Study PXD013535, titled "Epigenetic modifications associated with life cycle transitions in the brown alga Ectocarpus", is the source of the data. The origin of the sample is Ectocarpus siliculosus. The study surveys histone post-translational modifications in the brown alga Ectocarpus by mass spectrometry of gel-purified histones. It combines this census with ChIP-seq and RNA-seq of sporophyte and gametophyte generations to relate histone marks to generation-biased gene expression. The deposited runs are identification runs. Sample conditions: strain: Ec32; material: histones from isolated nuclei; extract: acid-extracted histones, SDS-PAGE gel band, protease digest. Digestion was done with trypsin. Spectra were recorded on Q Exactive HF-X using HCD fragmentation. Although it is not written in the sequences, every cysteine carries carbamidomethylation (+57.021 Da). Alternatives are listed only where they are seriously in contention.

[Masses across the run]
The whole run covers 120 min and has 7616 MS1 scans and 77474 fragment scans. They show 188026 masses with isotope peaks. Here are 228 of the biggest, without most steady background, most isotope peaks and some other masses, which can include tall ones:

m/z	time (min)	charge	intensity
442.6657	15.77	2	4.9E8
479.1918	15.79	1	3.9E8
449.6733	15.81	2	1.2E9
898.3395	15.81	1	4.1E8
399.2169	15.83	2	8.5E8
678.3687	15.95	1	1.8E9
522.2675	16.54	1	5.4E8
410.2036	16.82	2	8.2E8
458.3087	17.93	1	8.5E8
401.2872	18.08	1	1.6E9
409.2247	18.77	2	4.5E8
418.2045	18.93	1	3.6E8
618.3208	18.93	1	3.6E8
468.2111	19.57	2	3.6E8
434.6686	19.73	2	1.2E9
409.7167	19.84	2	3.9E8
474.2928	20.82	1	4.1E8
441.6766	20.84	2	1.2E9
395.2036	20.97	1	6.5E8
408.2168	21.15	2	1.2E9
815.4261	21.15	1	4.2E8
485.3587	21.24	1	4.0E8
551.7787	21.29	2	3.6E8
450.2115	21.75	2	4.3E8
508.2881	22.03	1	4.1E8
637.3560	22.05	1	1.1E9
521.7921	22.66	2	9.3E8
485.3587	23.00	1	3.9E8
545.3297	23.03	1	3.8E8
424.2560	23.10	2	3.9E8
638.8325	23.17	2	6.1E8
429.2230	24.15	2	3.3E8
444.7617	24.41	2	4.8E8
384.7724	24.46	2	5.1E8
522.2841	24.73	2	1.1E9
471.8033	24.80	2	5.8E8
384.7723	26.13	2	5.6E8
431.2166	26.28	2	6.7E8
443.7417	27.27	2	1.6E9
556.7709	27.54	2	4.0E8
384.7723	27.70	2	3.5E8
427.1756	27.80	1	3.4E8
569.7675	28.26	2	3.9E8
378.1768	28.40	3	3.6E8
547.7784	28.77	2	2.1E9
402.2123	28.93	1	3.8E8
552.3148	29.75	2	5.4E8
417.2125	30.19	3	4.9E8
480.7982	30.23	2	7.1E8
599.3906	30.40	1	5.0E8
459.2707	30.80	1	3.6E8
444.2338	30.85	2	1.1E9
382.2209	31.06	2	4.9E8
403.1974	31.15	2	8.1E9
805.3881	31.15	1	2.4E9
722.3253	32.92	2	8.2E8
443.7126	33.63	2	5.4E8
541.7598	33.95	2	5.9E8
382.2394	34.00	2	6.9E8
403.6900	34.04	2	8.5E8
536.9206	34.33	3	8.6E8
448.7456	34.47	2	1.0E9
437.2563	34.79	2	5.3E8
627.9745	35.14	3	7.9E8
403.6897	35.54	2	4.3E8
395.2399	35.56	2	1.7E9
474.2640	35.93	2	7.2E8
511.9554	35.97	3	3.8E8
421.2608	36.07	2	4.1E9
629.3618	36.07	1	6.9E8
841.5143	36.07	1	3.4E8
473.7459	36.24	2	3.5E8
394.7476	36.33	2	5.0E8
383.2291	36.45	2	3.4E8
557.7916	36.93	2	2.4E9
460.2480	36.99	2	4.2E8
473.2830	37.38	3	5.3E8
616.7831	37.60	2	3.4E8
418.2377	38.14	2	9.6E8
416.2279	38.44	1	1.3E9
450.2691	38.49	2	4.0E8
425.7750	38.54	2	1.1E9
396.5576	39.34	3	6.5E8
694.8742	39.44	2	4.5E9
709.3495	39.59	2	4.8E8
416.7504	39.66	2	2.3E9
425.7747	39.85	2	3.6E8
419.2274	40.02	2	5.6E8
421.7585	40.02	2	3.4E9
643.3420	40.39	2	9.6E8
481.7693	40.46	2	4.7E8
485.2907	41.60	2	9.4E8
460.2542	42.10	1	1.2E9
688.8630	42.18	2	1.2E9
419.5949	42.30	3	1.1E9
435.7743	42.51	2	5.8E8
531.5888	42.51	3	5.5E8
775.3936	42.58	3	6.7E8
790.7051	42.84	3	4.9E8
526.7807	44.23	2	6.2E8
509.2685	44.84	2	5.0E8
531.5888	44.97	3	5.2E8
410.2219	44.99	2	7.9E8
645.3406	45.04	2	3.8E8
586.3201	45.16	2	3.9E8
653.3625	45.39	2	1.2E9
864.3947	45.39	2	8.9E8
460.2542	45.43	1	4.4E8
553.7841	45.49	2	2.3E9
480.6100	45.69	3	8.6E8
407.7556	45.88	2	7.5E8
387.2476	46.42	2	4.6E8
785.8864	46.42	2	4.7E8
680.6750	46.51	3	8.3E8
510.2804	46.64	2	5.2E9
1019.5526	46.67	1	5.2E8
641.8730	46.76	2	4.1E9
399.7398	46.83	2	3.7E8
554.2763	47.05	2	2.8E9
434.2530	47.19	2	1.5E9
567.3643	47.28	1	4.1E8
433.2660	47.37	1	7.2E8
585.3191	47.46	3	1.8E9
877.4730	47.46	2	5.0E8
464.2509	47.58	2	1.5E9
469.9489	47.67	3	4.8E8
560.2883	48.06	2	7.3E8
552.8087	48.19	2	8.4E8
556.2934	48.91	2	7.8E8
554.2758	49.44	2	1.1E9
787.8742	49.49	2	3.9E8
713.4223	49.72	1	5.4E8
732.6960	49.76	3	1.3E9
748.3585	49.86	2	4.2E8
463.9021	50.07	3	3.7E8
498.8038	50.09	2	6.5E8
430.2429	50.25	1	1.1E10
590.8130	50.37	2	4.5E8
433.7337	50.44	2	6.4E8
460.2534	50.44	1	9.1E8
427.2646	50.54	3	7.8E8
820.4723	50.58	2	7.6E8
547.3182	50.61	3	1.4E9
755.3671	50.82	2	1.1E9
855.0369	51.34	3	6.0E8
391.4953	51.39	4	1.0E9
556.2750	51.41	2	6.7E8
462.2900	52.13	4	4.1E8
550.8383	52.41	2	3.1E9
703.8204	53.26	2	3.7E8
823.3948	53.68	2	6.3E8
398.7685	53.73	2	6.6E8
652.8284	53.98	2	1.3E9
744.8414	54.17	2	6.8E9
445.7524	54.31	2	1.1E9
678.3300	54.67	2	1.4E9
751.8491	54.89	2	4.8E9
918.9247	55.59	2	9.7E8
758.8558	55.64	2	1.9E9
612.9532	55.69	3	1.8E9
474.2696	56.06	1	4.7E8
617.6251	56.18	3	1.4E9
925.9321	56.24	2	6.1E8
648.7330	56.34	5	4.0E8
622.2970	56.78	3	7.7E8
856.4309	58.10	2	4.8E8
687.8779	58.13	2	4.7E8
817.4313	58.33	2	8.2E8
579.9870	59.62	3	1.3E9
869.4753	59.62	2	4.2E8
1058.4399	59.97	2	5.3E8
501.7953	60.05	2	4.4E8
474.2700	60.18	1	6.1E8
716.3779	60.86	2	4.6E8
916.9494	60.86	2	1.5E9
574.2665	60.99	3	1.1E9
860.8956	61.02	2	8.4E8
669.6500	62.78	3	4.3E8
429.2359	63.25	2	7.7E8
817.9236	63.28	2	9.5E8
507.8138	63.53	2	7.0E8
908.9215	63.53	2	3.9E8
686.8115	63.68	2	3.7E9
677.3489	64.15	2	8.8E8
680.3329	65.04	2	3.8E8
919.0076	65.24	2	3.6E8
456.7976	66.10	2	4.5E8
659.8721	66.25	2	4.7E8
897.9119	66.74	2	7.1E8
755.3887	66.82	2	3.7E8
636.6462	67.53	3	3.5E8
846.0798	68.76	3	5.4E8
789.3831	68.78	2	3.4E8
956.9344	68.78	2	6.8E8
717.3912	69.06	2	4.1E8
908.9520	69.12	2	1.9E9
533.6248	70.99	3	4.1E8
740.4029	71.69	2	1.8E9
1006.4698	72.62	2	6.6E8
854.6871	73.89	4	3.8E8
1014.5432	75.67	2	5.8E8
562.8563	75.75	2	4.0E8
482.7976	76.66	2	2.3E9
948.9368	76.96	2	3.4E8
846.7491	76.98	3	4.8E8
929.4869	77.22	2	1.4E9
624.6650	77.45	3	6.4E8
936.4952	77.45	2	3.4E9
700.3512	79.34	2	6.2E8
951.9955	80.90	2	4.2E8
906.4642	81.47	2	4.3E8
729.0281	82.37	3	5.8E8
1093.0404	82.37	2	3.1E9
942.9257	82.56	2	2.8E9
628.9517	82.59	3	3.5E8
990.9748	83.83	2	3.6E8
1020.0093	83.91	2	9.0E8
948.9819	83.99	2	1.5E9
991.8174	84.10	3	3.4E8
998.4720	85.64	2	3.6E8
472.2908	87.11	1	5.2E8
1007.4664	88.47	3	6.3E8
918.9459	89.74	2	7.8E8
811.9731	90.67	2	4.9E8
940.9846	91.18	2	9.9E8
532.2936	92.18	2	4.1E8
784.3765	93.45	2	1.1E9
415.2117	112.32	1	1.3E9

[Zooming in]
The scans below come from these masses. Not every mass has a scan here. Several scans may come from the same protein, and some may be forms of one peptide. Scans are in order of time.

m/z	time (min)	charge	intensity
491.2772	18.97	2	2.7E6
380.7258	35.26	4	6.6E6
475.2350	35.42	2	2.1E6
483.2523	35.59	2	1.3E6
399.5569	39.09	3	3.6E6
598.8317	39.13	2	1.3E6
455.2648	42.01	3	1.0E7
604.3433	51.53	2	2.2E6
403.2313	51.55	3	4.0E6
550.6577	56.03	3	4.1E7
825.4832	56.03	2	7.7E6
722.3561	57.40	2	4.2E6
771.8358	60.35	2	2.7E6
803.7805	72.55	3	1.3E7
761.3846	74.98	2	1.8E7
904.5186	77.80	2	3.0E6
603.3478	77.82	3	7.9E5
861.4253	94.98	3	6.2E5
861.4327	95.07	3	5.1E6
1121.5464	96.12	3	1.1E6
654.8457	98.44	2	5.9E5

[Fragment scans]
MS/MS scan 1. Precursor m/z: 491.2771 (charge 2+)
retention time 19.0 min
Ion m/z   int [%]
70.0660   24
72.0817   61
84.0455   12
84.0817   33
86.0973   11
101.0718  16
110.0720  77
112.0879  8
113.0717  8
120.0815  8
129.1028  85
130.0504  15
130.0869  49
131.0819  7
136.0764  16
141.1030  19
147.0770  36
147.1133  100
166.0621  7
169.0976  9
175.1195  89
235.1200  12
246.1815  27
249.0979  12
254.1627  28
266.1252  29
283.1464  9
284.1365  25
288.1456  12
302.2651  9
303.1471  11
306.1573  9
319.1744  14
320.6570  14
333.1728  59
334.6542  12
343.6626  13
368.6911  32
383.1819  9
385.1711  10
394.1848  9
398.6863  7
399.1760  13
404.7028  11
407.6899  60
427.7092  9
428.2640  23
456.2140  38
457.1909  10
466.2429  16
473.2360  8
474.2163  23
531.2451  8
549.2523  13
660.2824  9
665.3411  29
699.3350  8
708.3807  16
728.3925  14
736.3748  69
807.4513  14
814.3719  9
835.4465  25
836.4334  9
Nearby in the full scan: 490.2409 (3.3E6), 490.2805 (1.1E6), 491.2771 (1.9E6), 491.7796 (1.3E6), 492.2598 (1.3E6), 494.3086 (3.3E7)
Annotation: 70.0660 -> imm P; 72.0817 -> imm V; 84.0455 -> imm Q-NH3; 84.0817 -> imm K-NH3; 101.0718 -> imm Q; 112.0879 -> imm R-NH3; 129.1028 -> y1-H2O; 130.0869 -> y1-NH3; 147.1133 -> y1; 246.1815 -> y2; 254.1627 -> b2; 333.1728 -> b6 2+; 368.6911 -> b7 2+; 466.2429 -> b4; 665.3411 -> b6; 708.3807 -> a7; 728.3925 -> y7; 736.3748 -> b7; 807.4513 -> a8; 835.4465 -> b8
Top hit: PRPDAQAVK (confidence 98%)
Protein: Small ribosomal subunit protein uS2 (Esi_0110_0002, D7FHP2)

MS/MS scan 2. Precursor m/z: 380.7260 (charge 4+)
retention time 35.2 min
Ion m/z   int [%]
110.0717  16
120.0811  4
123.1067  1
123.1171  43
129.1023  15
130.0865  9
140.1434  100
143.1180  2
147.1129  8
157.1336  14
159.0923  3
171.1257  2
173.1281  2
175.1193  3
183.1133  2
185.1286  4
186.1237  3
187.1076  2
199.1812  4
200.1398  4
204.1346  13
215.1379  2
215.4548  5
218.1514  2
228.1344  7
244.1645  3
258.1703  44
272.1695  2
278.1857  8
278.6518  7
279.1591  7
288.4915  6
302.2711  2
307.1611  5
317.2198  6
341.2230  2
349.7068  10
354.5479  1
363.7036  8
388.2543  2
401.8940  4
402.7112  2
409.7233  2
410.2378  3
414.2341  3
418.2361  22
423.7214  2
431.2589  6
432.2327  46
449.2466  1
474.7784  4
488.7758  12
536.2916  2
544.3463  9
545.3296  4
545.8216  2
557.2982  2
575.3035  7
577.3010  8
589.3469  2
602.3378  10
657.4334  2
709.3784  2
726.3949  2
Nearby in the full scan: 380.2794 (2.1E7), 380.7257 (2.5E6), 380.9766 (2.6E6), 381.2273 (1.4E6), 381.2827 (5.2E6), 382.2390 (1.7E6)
Annotation: 110.0717 -> imm H; 129.1023 -> y1-H2O; 130.0865 -> y1-NH3; 147.1129 -> y1; 186.1237 -> y2-H2O; 187.1076 -> y2-NH3; 204.1346 -> y2; 278.6518 -> b4 2+; 288.4915 -> b7 3+; 307.1611 -> b5 2+; 317.2198 -> y3; 363.7036 -> b6 2+; 401.8940 -> b10 3+; 414.2341 -> y4-NH3; 423.7214 -> b7-NH3 2+; 431.2589 -> y4; 432.2327 -> b7 2+; 488.7758 -> b8 2+; 544.3463 -> y5; 602.3378 -> b10 2+; 657.4334 -> y6; 709.3784 -> b6-NH3; 726.3949 -> b6
Top hit: RRQDGIHILNIGK (confidence 99%)
Protein: Small ribosomal subunit protein uS2 (Esi_0110_0002, D7FHP2)

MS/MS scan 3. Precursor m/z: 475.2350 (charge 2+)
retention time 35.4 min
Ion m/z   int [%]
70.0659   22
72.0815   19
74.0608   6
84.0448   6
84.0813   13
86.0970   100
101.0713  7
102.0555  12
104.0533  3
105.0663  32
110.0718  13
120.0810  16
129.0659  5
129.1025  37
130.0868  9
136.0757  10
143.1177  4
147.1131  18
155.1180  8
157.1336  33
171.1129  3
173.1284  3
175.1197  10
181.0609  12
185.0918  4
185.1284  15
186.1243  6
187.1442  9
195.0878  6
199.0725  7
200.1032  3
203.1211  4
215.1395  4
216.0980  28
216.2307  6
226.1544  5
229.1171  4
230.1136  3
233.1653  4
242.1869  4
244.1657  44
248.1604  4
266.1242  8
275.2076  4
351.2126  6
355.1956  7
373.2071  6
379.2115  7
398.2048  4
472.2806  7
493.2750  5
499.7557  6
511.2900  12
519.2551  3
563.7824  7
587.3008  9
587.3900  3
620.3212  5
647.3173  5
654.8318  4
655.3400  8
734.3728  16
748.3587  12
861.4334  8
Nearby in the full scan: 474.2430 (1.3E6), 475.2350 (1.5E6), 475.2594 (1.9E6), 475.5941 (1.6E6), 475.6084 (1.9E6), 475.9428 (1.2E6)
Annotation: 70.0659 -> imm P; 72.0815 -> imm V; 84.0448 -> imm E-H2O; 84.0813 -> imm K-NH3; 101.0713 -> imm Q; 102.0555 -> imm E; 120.0810 -> imm F; 129.1025 -> y1-H2O; 130.0868 -> y1-NH3; 147.1131 -> y1; 199.0725 -> b2-NH3; 216.0980 -> b2; 226.1544 -> y2-H2O; 244.1657 -> y2; 355.1956 -> y3-H2O; 373.2071 -> y3; 472.2806 -> y4; 587.3008 -> y5; 734.3728 -> y6
Top hit: SQFDVEPK (confidence 99%)
Protein: Ubiquitin-like domain-containing protein (Esi_0000_0074, D8LAX4)

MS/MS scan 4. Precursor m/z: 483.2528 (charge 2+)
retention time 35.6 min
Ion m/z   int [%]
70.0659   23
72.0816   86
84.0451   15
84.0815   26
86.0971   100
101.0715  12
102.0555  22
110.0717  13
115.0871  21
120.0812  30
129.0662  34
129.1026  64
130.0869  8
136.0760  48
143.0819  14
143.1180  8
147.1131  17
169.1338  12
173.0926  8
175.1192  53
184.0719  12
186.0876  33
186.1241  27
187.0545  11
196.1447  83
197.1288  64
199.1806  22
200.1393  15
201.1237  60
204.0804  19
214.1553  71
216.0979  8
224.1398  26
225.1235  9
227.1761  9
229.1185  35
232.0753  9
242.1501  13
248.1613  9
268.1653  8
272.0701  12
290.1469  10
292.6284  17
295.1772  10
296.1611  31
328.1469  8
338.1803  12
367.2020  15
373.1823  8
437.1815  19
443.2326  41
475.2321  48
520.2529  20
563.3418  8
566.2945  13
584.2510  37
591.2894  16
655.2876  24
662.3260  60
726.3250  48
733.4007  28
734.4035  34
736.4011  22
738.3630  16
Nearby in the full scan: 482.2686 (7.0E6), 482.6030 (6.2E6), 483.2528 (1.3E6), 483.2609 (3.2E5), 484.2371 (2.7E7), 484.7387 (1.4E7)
Annotation: 84.0451 -> imm E-H2O; 84.0815 -> imm K-NH3; 86.0971 -> imm L/I; 102.0555 -> a1; 129.1026 -> y1-H2O; 130.0869 -> y1-NH3; 147.1131 -> y1; 248.1613 -> y2; 272.0701 -> b2-H2O; 563.3418 -> y5
Top hit: ECLTTLTK (confidence 50%)
Protein: Ubiquitin-like domain-containing protein (Esi_0000_0074, D8LAX4), if the peptide is right
Likely also present: QIAAFM(ox)DR/2 at m/z 484.24, with 175.1192 -> y1; 242.1501 -> b2; 290.1469 -> y2; 437.1815 -> y3; 584.2510 -> y4; 655.2876 -> y5; 726.3250 -> y6

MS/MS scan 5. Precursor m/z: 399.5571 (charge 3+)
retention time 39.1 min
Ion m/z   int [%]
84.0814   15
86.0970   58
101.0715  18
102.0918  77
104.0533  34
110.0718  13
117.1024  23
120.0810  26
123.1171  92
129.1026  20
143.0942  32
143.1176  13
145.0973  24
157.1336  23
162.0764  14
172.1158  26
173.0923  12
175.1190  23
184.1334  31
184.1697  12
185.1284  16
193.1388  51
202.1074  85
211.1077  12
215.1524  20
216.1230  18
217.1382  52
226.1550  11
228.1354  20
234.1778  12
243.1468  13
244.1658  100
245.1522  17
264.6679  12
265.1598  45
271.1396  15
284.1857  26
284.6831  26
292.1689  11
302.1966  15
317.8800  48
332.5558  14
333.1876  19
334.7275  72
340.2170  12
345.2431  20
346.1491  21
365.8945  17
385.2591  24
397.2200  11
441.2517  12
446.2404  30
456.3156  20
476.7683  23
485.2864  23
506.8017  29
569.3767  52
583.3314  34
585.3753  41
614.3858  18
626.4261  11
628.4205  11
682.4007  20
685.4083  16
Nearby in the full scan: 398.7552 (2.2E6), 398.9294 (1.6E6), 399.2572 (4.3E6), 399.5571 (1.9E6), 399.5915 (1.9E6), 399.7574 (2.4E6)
Annotation: 86.0970 -> imm L/I; 101.0715 -> imm Q; 104.0533 -> imm M; 110.0718 -> imm H; 175.1190 -> y1; 217.1382 -> a2; 292.1689 -> y5 2+; 333.1876 -> y3; 397.2200 -> y7-NH3 2+; 441.2517 -> y8 2+; 476.7683 -> y9 2+; 583.3314 -> y5; 682.4007 -> y6
Top hit: MLAAQVHIGTR (confidence 99%)
Protein: Small ribosomal subunit protein uS2 (Esi_0110_0002, D7FHP2)

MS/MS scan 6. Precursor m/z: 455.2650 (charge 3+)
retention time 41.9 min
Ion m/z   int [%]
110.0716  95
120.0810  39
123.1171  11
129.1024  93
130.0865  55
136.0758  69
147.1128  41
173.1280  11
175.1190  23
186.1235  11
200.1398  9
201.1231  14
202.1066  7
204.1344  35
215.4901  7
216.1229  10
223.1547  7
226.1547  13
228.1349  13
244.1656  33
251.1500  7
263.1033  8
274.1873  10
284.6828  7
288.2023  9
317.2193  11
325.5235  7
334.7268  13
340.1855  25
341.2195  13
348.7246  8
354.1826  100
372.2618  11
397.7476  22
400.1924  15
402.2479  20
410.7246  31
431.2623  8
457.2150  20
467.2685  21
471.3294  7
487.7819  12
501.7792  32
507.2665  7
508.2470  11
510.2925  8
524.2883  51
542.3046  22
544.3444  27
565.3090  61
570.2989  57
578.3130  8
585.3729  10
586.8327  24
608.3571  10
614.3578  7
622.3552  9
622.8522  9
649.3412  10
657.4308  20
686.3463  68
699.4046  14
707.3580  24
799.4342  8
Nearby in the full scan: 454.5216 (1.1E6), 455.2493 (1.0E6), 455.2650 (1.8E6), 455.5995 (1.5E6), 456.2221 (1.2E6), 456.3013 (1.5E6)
Relative to scan 2, the neutral mass is about 156.10 Da lighter. The peaks in common include that scan's y1, y2, y3, y4, y5 and y6. Shifted by that mass, divided by the ion's charge: scan 2's b6 to 570.2989 (b5 here), b7 2+ to 354.1826 (b6 2+ here), b8 2+ to 410.7246 (b7 2+ here), b10 2+ to 524.2883 (b9 2+ here).
Annotation: 110.0716 -> imm H; 129.1024 -> y1-H2O; 130.0865 -> y1-NH3; 147.1128 -> y1; 186.1235 -> y2-H2O; 200.1398 -> internal-LN-CO; 204.1344 -> y2; 223.1547 -> internal-IH-CO; 228.1349 -> internal-LN; 251.1500 -> internal-IH; 317.2193 -> y3; 341.2195 -> internal-ILN; 354.1826 -> b6 2+; 397.7476 -> y7 2+; 400.1924 -> b3; 410.7246 -> b7 2+; 431.2623 -> y4; 457.2150 -> b4; 467.2685 -> b8 2+; 524.2883 -> b9 2+; 542.3046 -> a5; 544.3444 -> y5; 570.2989 -> b5; 657.4308 -> y6; 707.3580 -> b6
Top hit: RQDGIHILNIGK (confidence 99%)
Protein: Small ribosomal subunit protein uS2 (Esi_0110_0002, D7FHP2)

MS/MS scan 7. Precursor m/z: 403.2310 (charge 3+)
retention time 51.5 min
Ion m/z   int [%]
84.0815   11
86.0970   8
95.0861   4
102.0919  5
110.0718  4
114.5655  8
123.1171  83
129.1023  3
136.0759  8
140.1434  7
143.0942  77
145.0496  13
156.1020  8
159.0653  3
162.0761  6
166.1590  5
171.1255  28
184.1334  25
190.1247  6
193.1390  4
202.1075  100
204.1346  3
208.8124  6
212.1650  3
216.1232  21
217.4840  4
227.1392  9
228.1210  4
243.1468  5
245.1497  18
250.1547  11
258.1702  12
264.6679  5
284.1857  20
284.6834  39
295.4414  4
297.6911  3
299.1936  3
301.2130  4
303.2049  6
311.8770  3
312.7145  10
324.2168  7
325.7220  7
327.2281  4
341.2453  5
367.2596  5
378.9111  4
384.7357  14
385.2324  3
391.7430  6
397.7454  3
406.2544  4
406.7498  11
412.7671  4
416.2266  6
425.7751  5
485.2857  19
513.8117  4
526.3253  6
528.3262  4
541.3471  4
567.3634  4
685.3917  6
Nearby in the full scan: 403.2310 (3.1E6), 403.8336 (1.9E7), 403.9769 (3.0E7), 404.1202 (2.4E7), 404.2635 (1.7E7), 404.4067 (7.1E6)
Annotation: 84.0815 -> imm K-NH3; 86.0970 -> imm L/I; 110.0718 -> imm H; 129.1023 -> y1-H2O; 204.1346 -> y2; 397.7454 -> y7 2+
Top hit: QDGIHILNIGK (confidence 60%)
Protein: Small ribosomal subunit protein uS2 (Esi_0110_0002, D7FHP2), if the peptide is right

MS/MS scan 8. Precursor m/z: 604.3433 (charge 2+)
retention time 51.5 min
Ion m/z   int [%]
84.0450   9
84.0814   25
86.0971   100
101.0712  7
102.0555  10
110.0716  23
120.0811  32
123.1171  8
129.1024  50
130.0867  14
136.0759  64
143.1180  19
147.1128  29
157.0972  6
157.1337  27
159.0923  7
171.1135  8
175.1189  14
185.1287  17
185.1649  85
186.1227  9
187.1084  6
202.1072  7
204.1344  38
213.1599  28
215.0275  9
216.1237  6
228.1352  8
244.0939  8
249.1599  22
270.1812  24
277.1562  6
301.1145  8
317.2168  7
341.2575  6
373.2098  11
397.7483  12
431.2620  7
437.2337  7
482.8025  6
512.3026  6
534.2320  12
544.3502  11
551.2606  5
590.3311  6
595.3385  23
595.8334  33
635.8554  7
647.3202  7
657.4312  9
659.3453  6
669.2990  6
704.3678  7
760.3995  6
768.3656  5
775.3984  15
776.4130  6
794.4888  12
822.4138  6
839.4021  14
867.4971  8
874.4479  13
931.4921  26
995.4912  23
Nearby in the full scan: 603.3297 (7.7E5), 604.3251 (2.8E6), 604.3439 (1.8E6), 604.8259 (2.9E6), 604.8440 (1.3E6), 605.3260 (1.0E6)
Against scan 6, the neutral mass is about 156.10 Da lighter. Shared peaks include that scan's y1, y2, y3, y4, y5, y6 and y7 2+. Shifted by that mass: scan 6's b3 to 244.0939 (b2 here), b4 to 301.1145 (b3 here), b6 to 551.2606 (b5 here).
Annotation: 84.0450 -> imm Q-NH3; 84.0814 -> imm K-NH3; 86.0971 -> imm L/I; 101.0712 -> a1; 110.0716 -> imm H; 129.1024 -> y1-H2O; 130.0867 -> y1-NH3; 147.1128 -> y1; 186.1227 -> y2-H2O; 187.1084 -> y2-NH3; 204.1344 -> y2; 244.0939 -> b2; 301.1145 -> b3; 317.2168 -> y3; 397.7483 -> y7 2+; 431.2620 -> y4; 437.2337 -> b8-H2O 2+; 482.8025 -> y9 2+; 534.2320 -> b5-NH3; 544.3502 -> y5; 551.2606 -> b5; 595.3385 -> p-H2O 2+; 595.8334 -> p-NH3 2+; 647.3202 -> b6-NH3; 657.4312 -> y6; 760.3995 -> b7-NH3; 794.4888 -> y7; 874.4479 -> b8-NH3
Top hit: QDGIHILNIGK (confidence 99%)
Protein: Small ribosomal subunit protein uS2 (Esi_0110_0002, D7FHP2)
Likely also present: VIGVAVM(ox)M(ox)LDK/2 at m/z 604.32, with 213.1599 -> b2; 270.1812 -> b3; 669.2990 -> y5; 768.3656 -> y6; 839.4021 -> y7; 995.4912 -> y9

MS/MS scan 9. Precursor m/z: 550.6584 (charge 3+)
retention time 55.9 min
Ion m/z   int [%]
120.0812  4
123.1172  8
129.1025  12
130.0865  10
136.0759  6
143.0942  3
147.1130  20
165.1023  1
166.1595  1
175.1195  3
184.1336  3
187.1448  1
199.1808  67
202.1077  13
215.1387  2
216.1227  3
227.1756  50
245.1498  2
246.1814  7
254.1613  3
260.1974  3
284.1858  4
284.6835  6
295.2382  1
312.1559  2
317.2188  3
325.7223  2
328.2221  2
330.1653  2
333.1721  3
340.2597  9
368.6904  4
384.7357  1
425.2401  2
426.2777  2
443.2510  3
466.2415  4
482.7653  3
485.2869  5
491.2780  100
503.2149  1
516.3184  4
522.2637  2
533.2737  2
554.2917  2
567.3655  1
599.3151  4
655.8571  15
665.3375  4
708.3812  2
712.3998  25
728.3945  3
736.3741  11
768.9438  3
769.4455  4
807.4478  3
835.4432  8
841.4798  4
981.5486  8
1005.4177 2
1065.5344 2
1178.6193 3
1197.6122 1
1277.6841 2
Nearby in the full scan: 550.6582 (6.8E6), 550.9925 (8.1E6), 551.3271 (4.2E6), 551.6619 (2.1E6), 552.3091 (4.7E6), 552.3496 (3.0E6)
Compared with scan 1, the neutral mass is about 668.41 Da heavier. The peaks in common include that scan's y1, y2 and y7.
Annotation: 129.1025 -> y1-H2O; 130.0865 -> y1-NH3; 147.1130 -> y1; 187.1448 -> internal-IT-CO; 199.1808 -> a2; 215.1387 -> internal-IT; 227.1756 -> b2; 246.1814 -> y2; 254.1613 -> internal-PR; 312.1559 -> internal-ITD-H2O; 317.2188 -> y3; 328.2221 -> internal-IIT; 330.1653 -> internal-ITD; 340.2597 -> b3; 443.2510 -> internal-IITD; 466.2415 -> internal-DPRP; 482.7653 -> y9-NH3 2+; 491.2780 -> y9 2+; 516.3184 -> y5; 599.3151 -> y11 2+; 655.8571 -> y12 2+; 665.3375 -> internal-PRPDAQ; 712.3998 -> y13 2+; 728.3945 -> y7; 768.9438 -> y14 2+; 769.4455 -> y14 2+ 13C; 981.5486 -> y9
Top hit: LLIITDPRPDAQAVK (confidence 99%)
Protein: Small ribosomal subunit protein uS2 (Esi_0110_0002, D7FHP2)

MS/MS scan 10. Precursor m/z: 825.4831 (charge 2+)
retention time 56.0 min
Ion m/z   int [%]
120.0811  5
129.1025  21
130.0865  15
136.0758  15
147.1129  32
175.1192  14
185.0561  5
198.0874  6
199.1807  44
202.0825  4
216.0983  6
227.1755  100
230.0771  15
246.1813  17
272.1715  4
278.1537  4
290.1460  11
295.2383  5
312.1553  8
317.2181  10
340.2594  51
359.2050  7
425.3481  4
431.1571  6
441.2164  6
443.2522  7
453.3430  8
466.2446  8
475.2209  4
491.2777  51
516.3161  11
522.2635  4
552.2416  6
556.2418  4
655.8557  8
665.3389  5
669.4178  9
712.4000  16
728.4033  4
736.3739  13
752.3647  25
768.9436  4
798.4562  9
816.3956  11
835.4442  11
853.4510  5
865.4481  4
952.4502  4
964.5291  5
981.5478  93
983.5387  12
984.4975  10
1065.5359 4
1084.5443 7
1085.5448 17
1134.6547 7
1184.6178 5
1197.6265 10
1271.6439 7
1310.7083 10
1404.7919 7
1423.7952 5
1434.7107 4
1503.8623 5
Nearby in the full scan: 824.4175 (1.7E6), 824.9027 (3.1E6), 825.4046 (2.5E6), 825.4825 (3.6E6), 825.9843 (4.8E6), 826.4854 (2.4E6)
Same neutral mass as scan 9, in a different charge state and at about the same time. Recurring here: scan 9's y3, y5, y7, y9, y9 2+, y12 2+, y13 2+ and y14 2+.
Annotation: 129.1025 -> y1-H2O; 130.0865 -> y1-NH3; 147.1129 -> y1; 199.1807 -> a2; 227.1755 -> b2; 246.1813 -> y2; 317.2181 -> y3; 340.2594 -> b3; 425.3481 -> a4; 443.2522 -> internal-IITD; 453.3430 -> b4; 466.2446 -> internal-DPRP; 491.2777 -> y9 2+; 516.3161 -> y5; 655.8557 -> y12 2+; 665.3389 -> internal-PRPDAQ; 669.4178 -> b6; 712.4000 -> y13 2+; 728.4033 -> y7; 768.9436 -> y14 2+; 964.5291 -> y9-NH3; 981.5478 -> y9; 1134.6547 -> b10; 1197.6265 -> y11; 1310.7083 -> y12; 1404.7919 -> b13; 1423.7952 -> y13; 1503.8623 -> b14
Top hit: LLIITDPRPDAQAVK (confidence 99%)
Protein: Small ribosomal subunit protein uS2 (Esi_0110_0002, D7FHP2)

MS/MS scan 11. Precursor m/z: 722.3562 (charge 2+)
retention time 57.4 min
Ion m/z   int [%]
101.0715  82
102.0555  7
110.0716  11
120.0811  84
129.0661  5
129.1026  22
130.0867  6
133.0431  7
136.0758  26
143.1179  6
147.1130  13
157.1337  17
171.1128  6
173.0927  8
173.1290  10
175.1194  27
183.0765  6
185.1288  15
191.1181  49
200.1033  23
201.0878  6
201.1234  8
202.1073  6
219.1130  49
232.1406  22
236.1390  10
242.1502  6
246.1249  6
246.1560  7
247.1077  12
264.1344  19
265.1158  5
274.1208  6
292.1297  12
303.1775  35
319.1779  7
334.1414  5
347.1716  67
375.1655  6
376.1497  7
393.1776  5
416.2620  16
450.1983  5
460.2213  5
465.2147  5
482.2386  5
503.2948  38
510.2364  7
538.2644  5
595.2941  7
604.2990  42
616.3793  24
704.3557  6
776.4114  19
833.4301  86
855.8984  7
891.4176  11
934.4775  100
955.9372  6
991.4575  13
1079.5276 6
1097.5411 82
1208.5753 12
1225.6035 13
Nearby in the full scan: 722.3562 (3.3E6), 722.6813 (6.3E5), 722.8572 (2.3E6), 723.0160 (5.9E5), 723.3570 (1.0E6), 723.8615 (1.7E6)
Annotation: 101.0715 -> imm Q; 120.0811 -> imm F; 129.0661 -> internal-AG; 133.0431 -> imm C(cam); 136.0758 -> imm Y; 157.1337 -> internal-IA-CO; 173.1290 -> internal-LS-CO; 175.1194 -> y1; 185.1288 -> internal-IA; 191.1181 -> a2; 200.1033 -> internal-AQ; 201.1234 -> internal-LS; 219.1130 -> b2; 232.1406 -> y2; 242.1502 -> internal-IAG; 246.1249 -> internal-CL-CO; 264.1344 -> internal-QY-CO; 274.1208 -> internal-CL; 292.1297 -> internal-QY; 303.1775 -> y3; 319.1779 -> a3; 347.1716 -> b3; 375.1655 -> internal-QYT-H2O; 393.1776 -> internal-QYT; 416.2620 -> y4; 450.1983 -> internal-QYTG; 482.2386 -> a4; 503.2948 -> y5; 510.2364 -> b4; 604.2990 -> y11-H2O 2+; 616.3793 -> y6; 776.4114 -> y7; 833.4301 -> y8; 934.4775 -> y9; 1079.5276 -> y10-H2O; 1097.5411 -> y10; 1208.5753 -> y11-NH3; 1225.6035 -> y11
Top hit: FAQYTGCLSIAGR (confidence 99%)
Protein: Small ribosomal subunit protein uS2 (Esi_0110_0002, D7FHP2)

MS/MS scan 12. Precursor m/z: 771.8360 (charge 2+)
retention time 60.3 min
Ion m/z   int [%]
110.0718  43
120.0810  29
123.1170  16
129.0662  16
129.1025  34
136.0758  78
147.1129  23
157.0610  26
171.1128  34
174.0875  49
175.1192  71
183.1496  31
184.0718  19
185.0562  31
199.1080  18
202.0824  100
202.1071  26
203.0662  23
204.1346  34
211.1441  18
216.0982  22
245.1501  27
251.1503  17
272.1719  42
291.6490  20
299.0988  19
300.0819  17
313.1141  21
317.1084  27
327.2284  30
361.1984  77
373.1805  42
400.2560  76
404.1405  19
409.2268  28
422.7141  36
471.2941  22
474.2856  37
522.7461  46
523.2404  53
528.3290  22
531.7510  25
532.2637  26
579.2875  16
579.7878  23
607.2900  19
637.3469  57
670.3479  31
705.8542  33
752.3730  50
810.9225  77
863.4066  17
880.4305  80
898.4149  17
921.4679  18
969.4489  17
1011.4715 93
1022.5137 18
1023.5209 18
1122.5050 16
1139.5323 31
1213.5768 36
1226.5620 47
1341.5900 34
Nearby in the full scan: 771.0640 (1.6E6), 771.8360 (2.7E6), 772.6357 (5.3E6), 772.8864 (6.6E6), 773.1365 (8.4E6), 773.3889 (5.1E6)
Annotation: 136.0758 -> imm Y; 174.0875 -> a2; 175.1192 -> y1; 184.0718 -> b2-H2O; 185.0562 -> b2-NH3; 202.0824 -> b2; 203.0662 -> internal-SD; 216.0982 -> internal-SQ; 299.0988 -> b3-H2O; 300.0819 -> b3-NH3; 317.1084 -> b3; 361.1984 -> y2; 404.1405 -> b4; 474.2856 -> y3; 637.3469 -> y4; 752.3730 -> y5; 863.4066 -> y6-NH3; 880.4305 -> y6; 1011.4715 -> y7; 1122.5050 -> y8-NH3; 1139.5323 -> y8; 1226.5620 -> y9; 1341.5900 -> y10
Top hit: NSDSQMQDYIWR (confidence 99%)
Protein: Small ribosomal subunit protein uS2 (Esi_0110_0002, D7FHP2)
Likely also present: HLGHHYVMSLLTGYTEAPVGK/3 at m/z 770.73, with 147.1129 -> y1; 204.1346 -> y2; 251.1503 -> b2; 400.2560 -> y4; 471.2941 -> y5; 921.4679 -> y9; 1022.5137 -> y10

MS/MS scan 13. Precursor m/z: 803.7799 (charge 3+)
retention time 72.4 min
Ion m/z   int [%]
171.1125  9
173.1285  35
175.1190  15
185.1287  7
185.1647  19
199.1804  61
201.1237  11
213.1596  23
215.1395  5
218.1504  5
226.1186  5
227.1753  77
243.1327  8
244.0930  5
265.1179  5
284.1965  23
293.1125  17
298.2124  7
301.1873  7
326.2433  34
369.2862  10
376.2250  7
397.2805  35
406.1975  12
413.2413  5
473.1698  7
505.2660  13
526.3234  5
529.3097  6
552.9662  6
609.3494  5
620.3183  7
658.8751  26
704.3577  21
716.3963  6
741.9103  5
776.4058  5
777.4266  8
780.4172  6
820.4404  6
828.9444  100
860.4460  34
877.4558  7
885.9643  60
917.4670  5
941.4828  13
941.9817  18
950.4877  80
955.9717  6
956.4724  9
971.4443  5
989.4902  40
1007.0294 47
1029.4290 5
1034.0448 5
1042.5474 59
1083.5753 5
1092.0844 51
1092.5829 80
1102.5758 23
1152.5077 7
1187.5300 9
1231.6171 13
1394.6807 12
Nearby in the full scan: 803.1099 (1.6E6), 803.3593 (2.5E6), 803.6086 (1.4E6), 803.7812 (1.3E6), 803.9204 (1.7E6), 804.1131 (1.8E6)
Annotation: 171.1125 -> internal-VA; 173.1285 -> internal-IS-CO; 175.1190 -> y1; 185.1287 -> internal-AI; 199.1804 -> a2; 201.1237 -> internal-IS; 215.1395 -> internal-IE-CO; 226.1186 -> internal-PQ; 227.1753 -> b2; 243.1327 -> internal-IE; 244.0930 -> internal-EN; 284.1965 -> internal-IVA; 326.2433 -> b3; 369.2862 -> a4; 397.2805 -> b4; 413.2413 -> internal-VAIE; 620.3183 -> y5; 658.8751 -> y12 2+; 780.4172 -> y14 2+; 828.9444 -> y15 2+; 877.4558 -> y16-NH3 2+; 885.9643 -> y16 2+; 917.4670 -> y8-NH3; 941.4828 -> y17-H2O 2+; 941.9817 -> y17-NH3 2+; 950.4877 -> y17 2+; 1007.0294 -> y18 2+; 1042.5474 -> y19 2+; 1083.5753 -> y20-NH3 2+; 1092.0844 -> y20 2+; 1092.5829 -> y20 2+ 13C
Top hit: IIVAIENPQDVVAISARPYGQR (confidence 99%)
Protein: Small ribosomal subunit protein uS2 (Esi_0110_0002, D7FHP2)
Likely also present: VLYEIEGVSEELAR/2 at m/z 803.92, with 213.1596 -> b2; 376.2250 -> b3; 505.2660 -> b4; 704.3577 -> y6; 860.4460 -> y8; 989.4902 -> y9; 1102.5758 -> y10; 1231.6171 -> y11; 1394.6807 -> y12

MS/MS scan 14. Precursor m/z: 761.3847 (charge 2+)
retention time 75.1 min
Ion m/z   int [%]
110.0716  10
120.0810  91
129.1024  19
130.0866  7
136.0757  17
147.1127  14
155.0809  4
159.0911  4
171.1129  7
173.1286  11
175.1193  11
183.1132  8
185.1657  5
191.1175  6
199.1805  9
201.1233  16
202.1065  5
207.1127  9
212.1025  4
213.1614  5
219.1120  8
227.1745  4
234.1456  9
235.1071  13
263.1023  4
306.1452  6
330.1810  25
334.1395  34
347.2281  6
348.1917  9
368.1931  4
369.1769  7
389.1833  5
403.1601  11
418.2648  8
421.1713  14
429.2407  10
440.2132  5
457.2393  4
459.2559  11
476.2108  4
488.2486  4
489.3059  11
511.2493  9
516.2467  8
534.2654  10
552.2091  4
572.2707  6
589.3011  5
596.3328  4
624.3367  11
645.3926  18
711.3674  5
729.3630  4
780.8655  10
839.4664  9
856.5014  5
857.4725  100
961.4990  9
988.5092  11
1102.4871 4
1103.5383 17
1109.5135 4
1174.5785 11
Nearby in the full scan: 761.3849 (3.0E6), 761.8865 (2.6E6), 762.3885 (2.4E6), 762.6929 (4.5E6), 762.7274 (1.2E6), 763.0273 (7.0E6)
Annotation: -
Top hit: no peptide assigned

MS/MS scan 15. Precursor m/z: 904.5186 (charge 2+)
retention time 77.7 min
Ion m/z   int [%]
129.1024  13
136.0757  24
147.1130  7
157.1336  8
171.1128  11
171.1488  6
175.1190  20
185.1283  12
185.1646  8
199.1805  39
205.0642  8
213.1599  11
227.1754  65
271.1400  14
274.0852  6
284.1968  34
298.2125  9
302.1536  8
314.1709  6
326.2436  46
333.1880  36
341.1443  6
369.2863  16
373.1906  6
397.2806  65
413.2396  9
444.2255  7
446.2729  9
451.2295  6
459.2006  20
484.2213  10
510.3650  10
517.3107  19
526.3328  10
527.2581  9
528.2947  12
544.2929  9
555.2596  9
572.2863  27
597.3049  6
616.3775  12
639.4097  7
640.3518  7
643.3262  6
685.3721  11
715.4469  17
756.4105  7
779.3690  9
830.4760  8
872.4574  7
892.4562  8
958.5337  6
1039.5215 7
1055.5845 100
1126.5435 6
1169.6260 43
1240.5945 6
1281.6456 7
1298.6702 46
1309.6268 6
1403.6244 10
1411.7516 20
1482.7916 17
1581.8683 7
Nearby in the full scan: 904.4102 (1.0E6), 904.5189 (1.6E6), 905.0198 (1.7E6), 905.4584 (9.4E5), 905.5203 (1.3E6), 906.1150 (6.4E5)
Against scan 13, the neutral mass is about 601.30 Da lighter. Recurring here: that scan's b2, b3, b4 and y1. Shifted by that mass, divided by the ion's charge: that scan's y15 2+ to 528.2947 (y10 2+ here).
Annotation: 157.1336 -> internal-AI-CO; 171.1128 -> internal-VA; 175.1190 -> y1; 185.1283 -> internal-AI; 185.1646 -> internal-IV-CO; 199.1805 -> a2; 213.1599 -> internal-IV; 227.1754 -> b2; 284.1968 -> internal-IVA; 314.1709 -> internal-AIE; 326.2436 -> b3; 333.1880 -> y3; 341.1443 -> internal-ENP; 369.2863 -> a4; 397.2806 -> b4; 413.2396 -> internal-VAIE; 446.2729 -> y4; 510.3650 -> b5; 517.3107 -> y5; 528.2947 -> y10 2+; 616.3775 -> y6; 639.4097 -> b6; 715.4469 -> y7; 830.4760 -> y8; 958.5337 -> y9; 1055.5845 -> y10; 1169.6260 -> y11; 1281.6456 -> y12-NH3; 1298.6702 -> y12; 1411.7516 -> y13; 1482.7916 -> y14; 1581.8683 -> y15
Top hit: IIVAIENPQDVVAISAR (confidence 99%)
Protein: Small ribosomal subunit protein uS2 (Esi_0110_0002, D7FHP2)

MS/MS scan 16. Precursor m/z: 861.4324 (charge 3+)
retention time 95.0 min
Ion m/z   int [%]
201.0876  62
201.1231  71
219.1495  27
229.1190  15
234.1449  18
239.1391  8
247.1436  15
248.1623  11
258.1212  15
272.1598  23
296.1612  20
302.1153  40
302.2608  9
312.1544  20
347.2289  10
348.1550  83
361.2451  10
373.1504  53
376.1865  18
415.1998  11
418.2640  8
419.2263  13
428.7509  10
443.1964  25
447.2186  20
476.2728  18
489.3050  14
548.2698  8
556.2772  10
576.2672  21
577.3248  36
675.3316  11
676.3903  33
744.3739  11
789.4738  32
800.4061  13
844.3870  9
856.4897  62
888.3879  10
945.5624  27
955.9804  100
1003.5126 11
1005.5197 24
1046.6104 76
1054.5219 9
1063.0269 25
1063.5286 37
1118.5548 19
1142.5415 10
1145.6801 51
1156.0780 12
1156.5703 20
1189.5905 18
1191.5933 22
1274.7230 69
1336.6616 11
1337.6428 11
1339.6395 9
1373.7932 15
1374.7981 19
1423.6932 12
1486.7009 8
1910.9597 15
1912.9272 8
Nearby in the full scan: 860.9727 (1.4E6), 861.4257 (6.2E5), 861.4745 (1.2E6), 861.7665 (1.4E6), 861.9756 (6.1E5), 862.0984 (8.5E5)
Annotation: 201.1231 -> b2; 272.1598 -> b3; 312.1544 -> internal-DVP; 373.1504 -> internal-AWD; 376.1865 -> internal-DLF; 744.3739 -> y6; 800.4061 -> y12 2+; 955.9804 -> y15 2+; 1005.5197 -> y16 2+; 1054.5219 -> y17-NH3 2+; 1063.0269 -> y17 2+; 1063.5286 -> y17 2+ 13C; 1156.0780 -> y18 2+; 1156.5703 -> y18 2+ 13C; 1191.5933 -> y19 2+; 1339.6395 -> y10; 1486.7009 -> y11; 1910.9597 -> y15
Top hit: TVAWDVPVDLFFYREPEELEK (confidence 90%)
Protein: Small ribosomal subunit protein uS2 (Esi_0110_0002, D7FHP2)

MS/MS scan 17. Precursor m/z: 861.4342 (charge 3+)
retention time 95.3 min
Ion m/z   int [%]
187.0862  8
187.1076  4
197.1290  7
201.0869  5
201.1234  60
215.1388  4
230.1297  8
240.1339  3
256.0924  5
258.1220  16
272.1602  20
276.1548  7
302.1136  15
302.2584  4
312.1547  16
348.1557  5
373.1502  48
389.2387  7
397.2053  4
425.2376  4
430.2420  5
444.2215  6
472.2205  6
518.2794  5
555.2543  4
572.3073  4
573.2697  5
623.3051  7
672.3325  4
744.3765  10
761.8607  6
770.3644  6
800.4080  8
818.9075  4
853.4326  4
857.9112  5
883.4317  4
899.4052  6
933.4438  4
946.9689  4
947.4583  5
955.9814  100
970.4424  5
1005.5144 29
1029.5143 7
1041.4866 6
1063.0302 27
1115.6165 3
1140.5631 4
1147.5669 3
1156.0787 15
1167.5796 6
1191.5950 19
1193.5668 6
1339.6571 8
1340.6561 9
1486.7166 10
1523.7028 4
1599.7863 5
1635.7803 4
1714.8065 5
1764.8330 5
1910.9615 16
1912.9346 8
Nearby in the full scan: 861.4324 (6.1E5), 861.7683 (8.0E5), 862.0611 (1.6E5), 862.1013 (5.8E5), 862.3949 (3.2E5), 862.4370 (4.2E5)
The same precursor as scan 16 and at about the same time. The peaks in common include scan 16's y11, y12 2+, y15, y15 2+, y16 2+, y17 2+, y18 2+ and y19 2+.
Annotation: 197.1290 -> internal-VP; 201.1234 -> b2; 230.1297 -> internal-AW-CO; 258.1220 -> internal-AW; 272.1602 -> b3; 276.1548 -> y2; 302.1136 -> internal-WD; 312.1547 -> internal-DVP; 373.1502 -> internal-AWD; 389.2387 -> y3; 425.2376 -> internal-PVDL; 472.2205 -> internal-VAWD; 518.2794 -> y4; 555.2543 -> b5-H2O; 572.3073 -> internal-PVDLF; 573.2697 -> b5; 672.3325 -> b6; 744.3765 -> y6; 800.4080 -> y12 2+; 857.9112 -> y13 2+; 946.9689 -> y15-H2O 2+; 947.4583 -> y15-NH3 2+; 955.9814 -> y15 2+; 1005.5144 -> y16 2+; 1029.5143 -> y8; 1063.0302 -> y17 2+; 1147.5669 -> y18-NH3 2+; 1156.0787 -> y18 2+; 1191.5950 -> y19 2+; 1339.6571 -> y10; 1340.6561 -> y10 13C; 1486.7166 -> y11; 1599.7863 -> y12; 1714.8065 -> y13; 1910.9615 -> y15
Top hit: TVAWDVPVDLFFYREPEELEK (confidence 99%)
Protein: Small ribosomal subunit protein uS2 (Esi_0110_0002, D7FHP2)

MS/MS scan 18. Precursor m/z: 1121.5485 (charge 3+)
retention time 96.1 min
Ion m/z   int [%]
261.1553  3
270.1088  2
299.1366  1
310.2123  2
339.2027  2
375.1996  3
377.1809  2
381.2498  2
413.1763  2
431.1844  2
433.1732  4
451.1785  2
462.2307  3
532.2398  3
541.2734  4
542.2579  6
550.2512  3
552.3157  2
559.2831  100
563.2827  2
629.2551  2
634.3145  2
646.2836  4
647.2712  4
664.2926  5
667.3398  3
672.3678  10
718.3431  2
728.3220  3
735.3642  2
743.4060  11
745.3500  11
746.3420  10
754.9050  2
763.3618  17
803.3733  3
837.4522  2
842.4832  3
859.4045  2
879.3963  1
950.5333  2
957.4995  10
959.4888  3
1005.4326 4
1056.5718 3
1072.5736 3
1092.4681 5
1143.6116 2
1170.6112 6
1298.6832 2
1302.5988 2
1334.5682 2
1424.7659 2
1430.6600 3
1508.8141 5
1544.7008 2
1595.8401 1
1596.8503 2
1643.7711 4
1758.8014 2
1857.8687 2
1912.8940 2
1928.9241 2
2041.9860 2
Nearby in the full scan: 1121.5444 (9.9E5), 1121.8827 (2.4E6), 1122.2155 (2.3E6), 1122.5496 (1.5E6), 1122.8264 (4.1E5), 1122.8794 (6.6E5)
Annotation: 261.1553 -> y2; 270.1088 -> b3-H2O; 299.1366 -> internal-PSN; 310.2123 -> internal-PVI; 339.2027 -> internal-PLQ; 375.1996 -> y3; 377.1809 -> internal-YVN; 381.2498 -> internal-PVIA; 413.1763 -> internal-PSNN; 433.1732 -> b4-H2O; 451.1785 -> b4; 462.2307 -> y4; 532.2398 -> b5-H2O; 541.2734 -> y5-H2O; 542.2579 -> y5-NH3; 550.2512 -> b5; 552.3157 -> internal-PLQNV; 559.2831 -> y5; 646.2836 -> b6-H2O; 647.2712 -> b6-NH3; 664.2926 -> b6; 667.3398 -> internal-PLQNVD; 672.3678 -> y6; 735.3642 -> a7; 743.4060 -> y7; 745.3500 -> b7-H2O; 746.3420 -> b7-NH3; 754.9050 -> y14 2+; 763.3618 -> b7; 842.4832 -> y8; 957.4995 -> y9; 959.4888 -> b9; 1056.5718 -> y10; 1072.5736 -> b10; 1143.6116 -> b11; 1170.6112 -> y11; 1298.6832 -> y12; 1508.8141 -> y14; 1595.8401 -> y15; 1596.8503 -> y15 13C
Top hit: EASYVNVPVIAFCDSDSPLQNVDVAIPSNNK (confidence 99%)
Protein: Small ribosomal subunit protein uS2 (Esi_0110_0002, D7FHP2)

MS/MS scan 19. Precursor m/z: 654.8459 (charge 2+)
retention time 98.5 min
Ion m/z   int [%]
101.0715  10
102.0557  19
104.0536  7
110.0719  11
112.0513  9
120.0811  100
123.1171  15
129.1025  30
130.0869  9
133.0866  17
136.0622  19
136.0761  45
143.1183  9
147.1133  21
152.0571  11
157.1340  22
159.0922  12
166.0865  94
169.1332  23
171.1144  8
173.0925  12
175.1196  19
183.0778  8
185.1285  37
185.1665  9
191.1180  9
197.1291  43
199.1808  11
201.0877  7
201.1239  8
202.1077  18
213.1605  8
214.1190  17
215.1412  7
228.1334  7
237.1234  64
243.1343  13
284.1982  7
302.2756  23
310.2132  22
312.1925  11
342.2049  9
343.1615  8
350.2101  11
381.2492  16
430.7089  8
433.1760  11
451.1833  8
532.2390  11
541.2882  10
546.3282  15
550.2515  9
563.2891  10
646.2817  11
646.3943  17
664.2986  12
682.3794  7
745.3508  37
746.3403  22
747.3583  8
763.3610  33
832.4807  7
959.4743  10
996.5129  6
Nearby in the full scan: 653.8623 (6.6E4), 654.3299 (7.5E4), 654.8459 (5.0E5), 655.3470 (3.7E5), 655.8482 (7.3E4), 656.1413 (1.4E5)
Compared with scan 18, the neutral mass is about 2053.95 Da lighter. Recurring here: scan 18's b4, b5, b6, b7 and b9.
Annotation: 102.0557 -> a1; 120.0811 -> imm F; 136.0761 -> imm Y; 157.1340 -> internal-IA-CO; 166.0865 -> y1; 169.1332 -> internal-VP-CO; 173.0925 -> a2; 183.0778 -> b2-H2O; 185.1285 -> internal-IA; 185.1665 -> internal-VI-CO; 197.1291 -> internal-VP; 201.0877 -> b2; 213.1605 -> internal-VI; 214.1190 -> internal-VN; 237.1234 -> y2; 284.1982 -> internal-VIA; 310.2132 -> internal-PVI; 350.2101 -> y3; 381.2492 -> internal-PVIA; 433.1760 -> b4-H2O; 451.1833 -> b4; 532.2390 -> b5-H2O; 546.3282 -> y5; 550.2515 -> b5; 646.2817 -> b6-H2O; 664.2986 -> b6; 745.3508 -> b7-H2O; 746.3403 -> b7-NH3; 763.3610 -> b7; 959.4743 -> b9
Top hit: EASYVNVPVIAF (confidence 99%)
Protein: Small ribosomal subunit protein uS2 (Esi_0110_0002, D7FHP2)

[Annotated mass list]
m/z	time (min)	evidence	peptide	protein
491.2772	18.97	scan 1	PRPDAQAVK	Small ribosomal subunit protein uS2 (D7FHP2)
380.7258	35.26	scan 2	RRQDGIHILNIGK	Small ribosomal subunit protein uS2 (D7FHP2)
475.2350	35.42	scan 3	SQFDVEPK	Ubiquitin-like domain-containing protein (D8LAX4)
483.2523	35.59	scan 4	ECLTTLTK (uncertain)	Ubiquitin-like domain-containing protein (D8LAX4), if the peptide is right
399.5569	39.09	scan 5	MLAAQVHIGTR	Small ribosomal subunit protein uS2 (D7FHP2)
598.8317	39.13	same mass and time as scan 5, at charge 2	MLAAQVHIGTR	Small ribosomal subunit protein uS2 (D7FHP2)
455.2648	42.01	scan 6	RQDGIHILNIGK	Small ribosomal subunit protein uS2 (D7FHP2)
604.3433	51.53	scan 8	QDGIHILNIGK	Small ribosomal subunit protein uS2 (D7FHP2)
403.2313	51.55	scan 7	QDGIHILNIGK (uncertain)	Small ribosomal subunit protein uS2 (D7FHP2), if the peptide is right
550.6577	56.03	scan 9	LLIITDPRPDAQAVK	Small ribosomal subunit protein uS2 (D7FHP2)
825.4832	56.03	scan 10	LLIITDPRPDAQAVK	Small ribosomal subunit protein uS2 (D7FHP2)
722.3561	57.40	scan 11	FAQYTGCLSIAGR	Small ribosomal subunit protein uS2 (D7FHP2)
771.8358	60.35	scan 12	NSDSQMQDYIWR	Small ribosomal subunit protein uS2 (D7FHP2)
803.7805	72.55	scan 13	IIVAIENPQDVVAISARPYGQR	Small ribosomal subunit protein uS2 (D7FHP2)
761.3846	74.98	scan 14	no label	-
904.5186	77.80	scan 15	IIVAIENPQDVVAISAR	Small ribosomal subunit protein uS2 (D7FHP2)
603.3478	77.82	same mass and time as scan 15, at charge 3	IIVAIENPQDVVAISAR	Small ribosomal subunit protein uS2 (D7FHP2)
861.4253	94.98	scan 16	TVAWDVPVDLFFYREPEELEK	Small ribosomal subunit protein uS2 (D7FHP2)
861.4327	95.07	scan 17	TVAWDVPVDLFFYREPEELEK	Small ribosomal subunit protein uS2 (D7FHP2)
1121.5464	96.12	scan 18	EASYVNVPVIAFCDSDSPLQNVDVAIPSNNK	Small ribosomal subunit protein uS2 (D7FHP2)
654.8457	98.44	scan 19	EASYVNVPVIAF	Small ribosomal subunit protein uS2 (D7FHP2)

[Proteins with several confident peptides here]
- Scans 1, 2, 5, 6, 8, 9, 10, 11, 12, 13, 15, 16, 17, 18 and 19: 13 peptides of Small ribosomal subunit protein uS2 (Esi_0110_0002, D7FHP2). These scans cover residues 20-55, 66-87, 92-104, 123-168 and 194-214 of its 350 residues. Scan 7 may belong here too.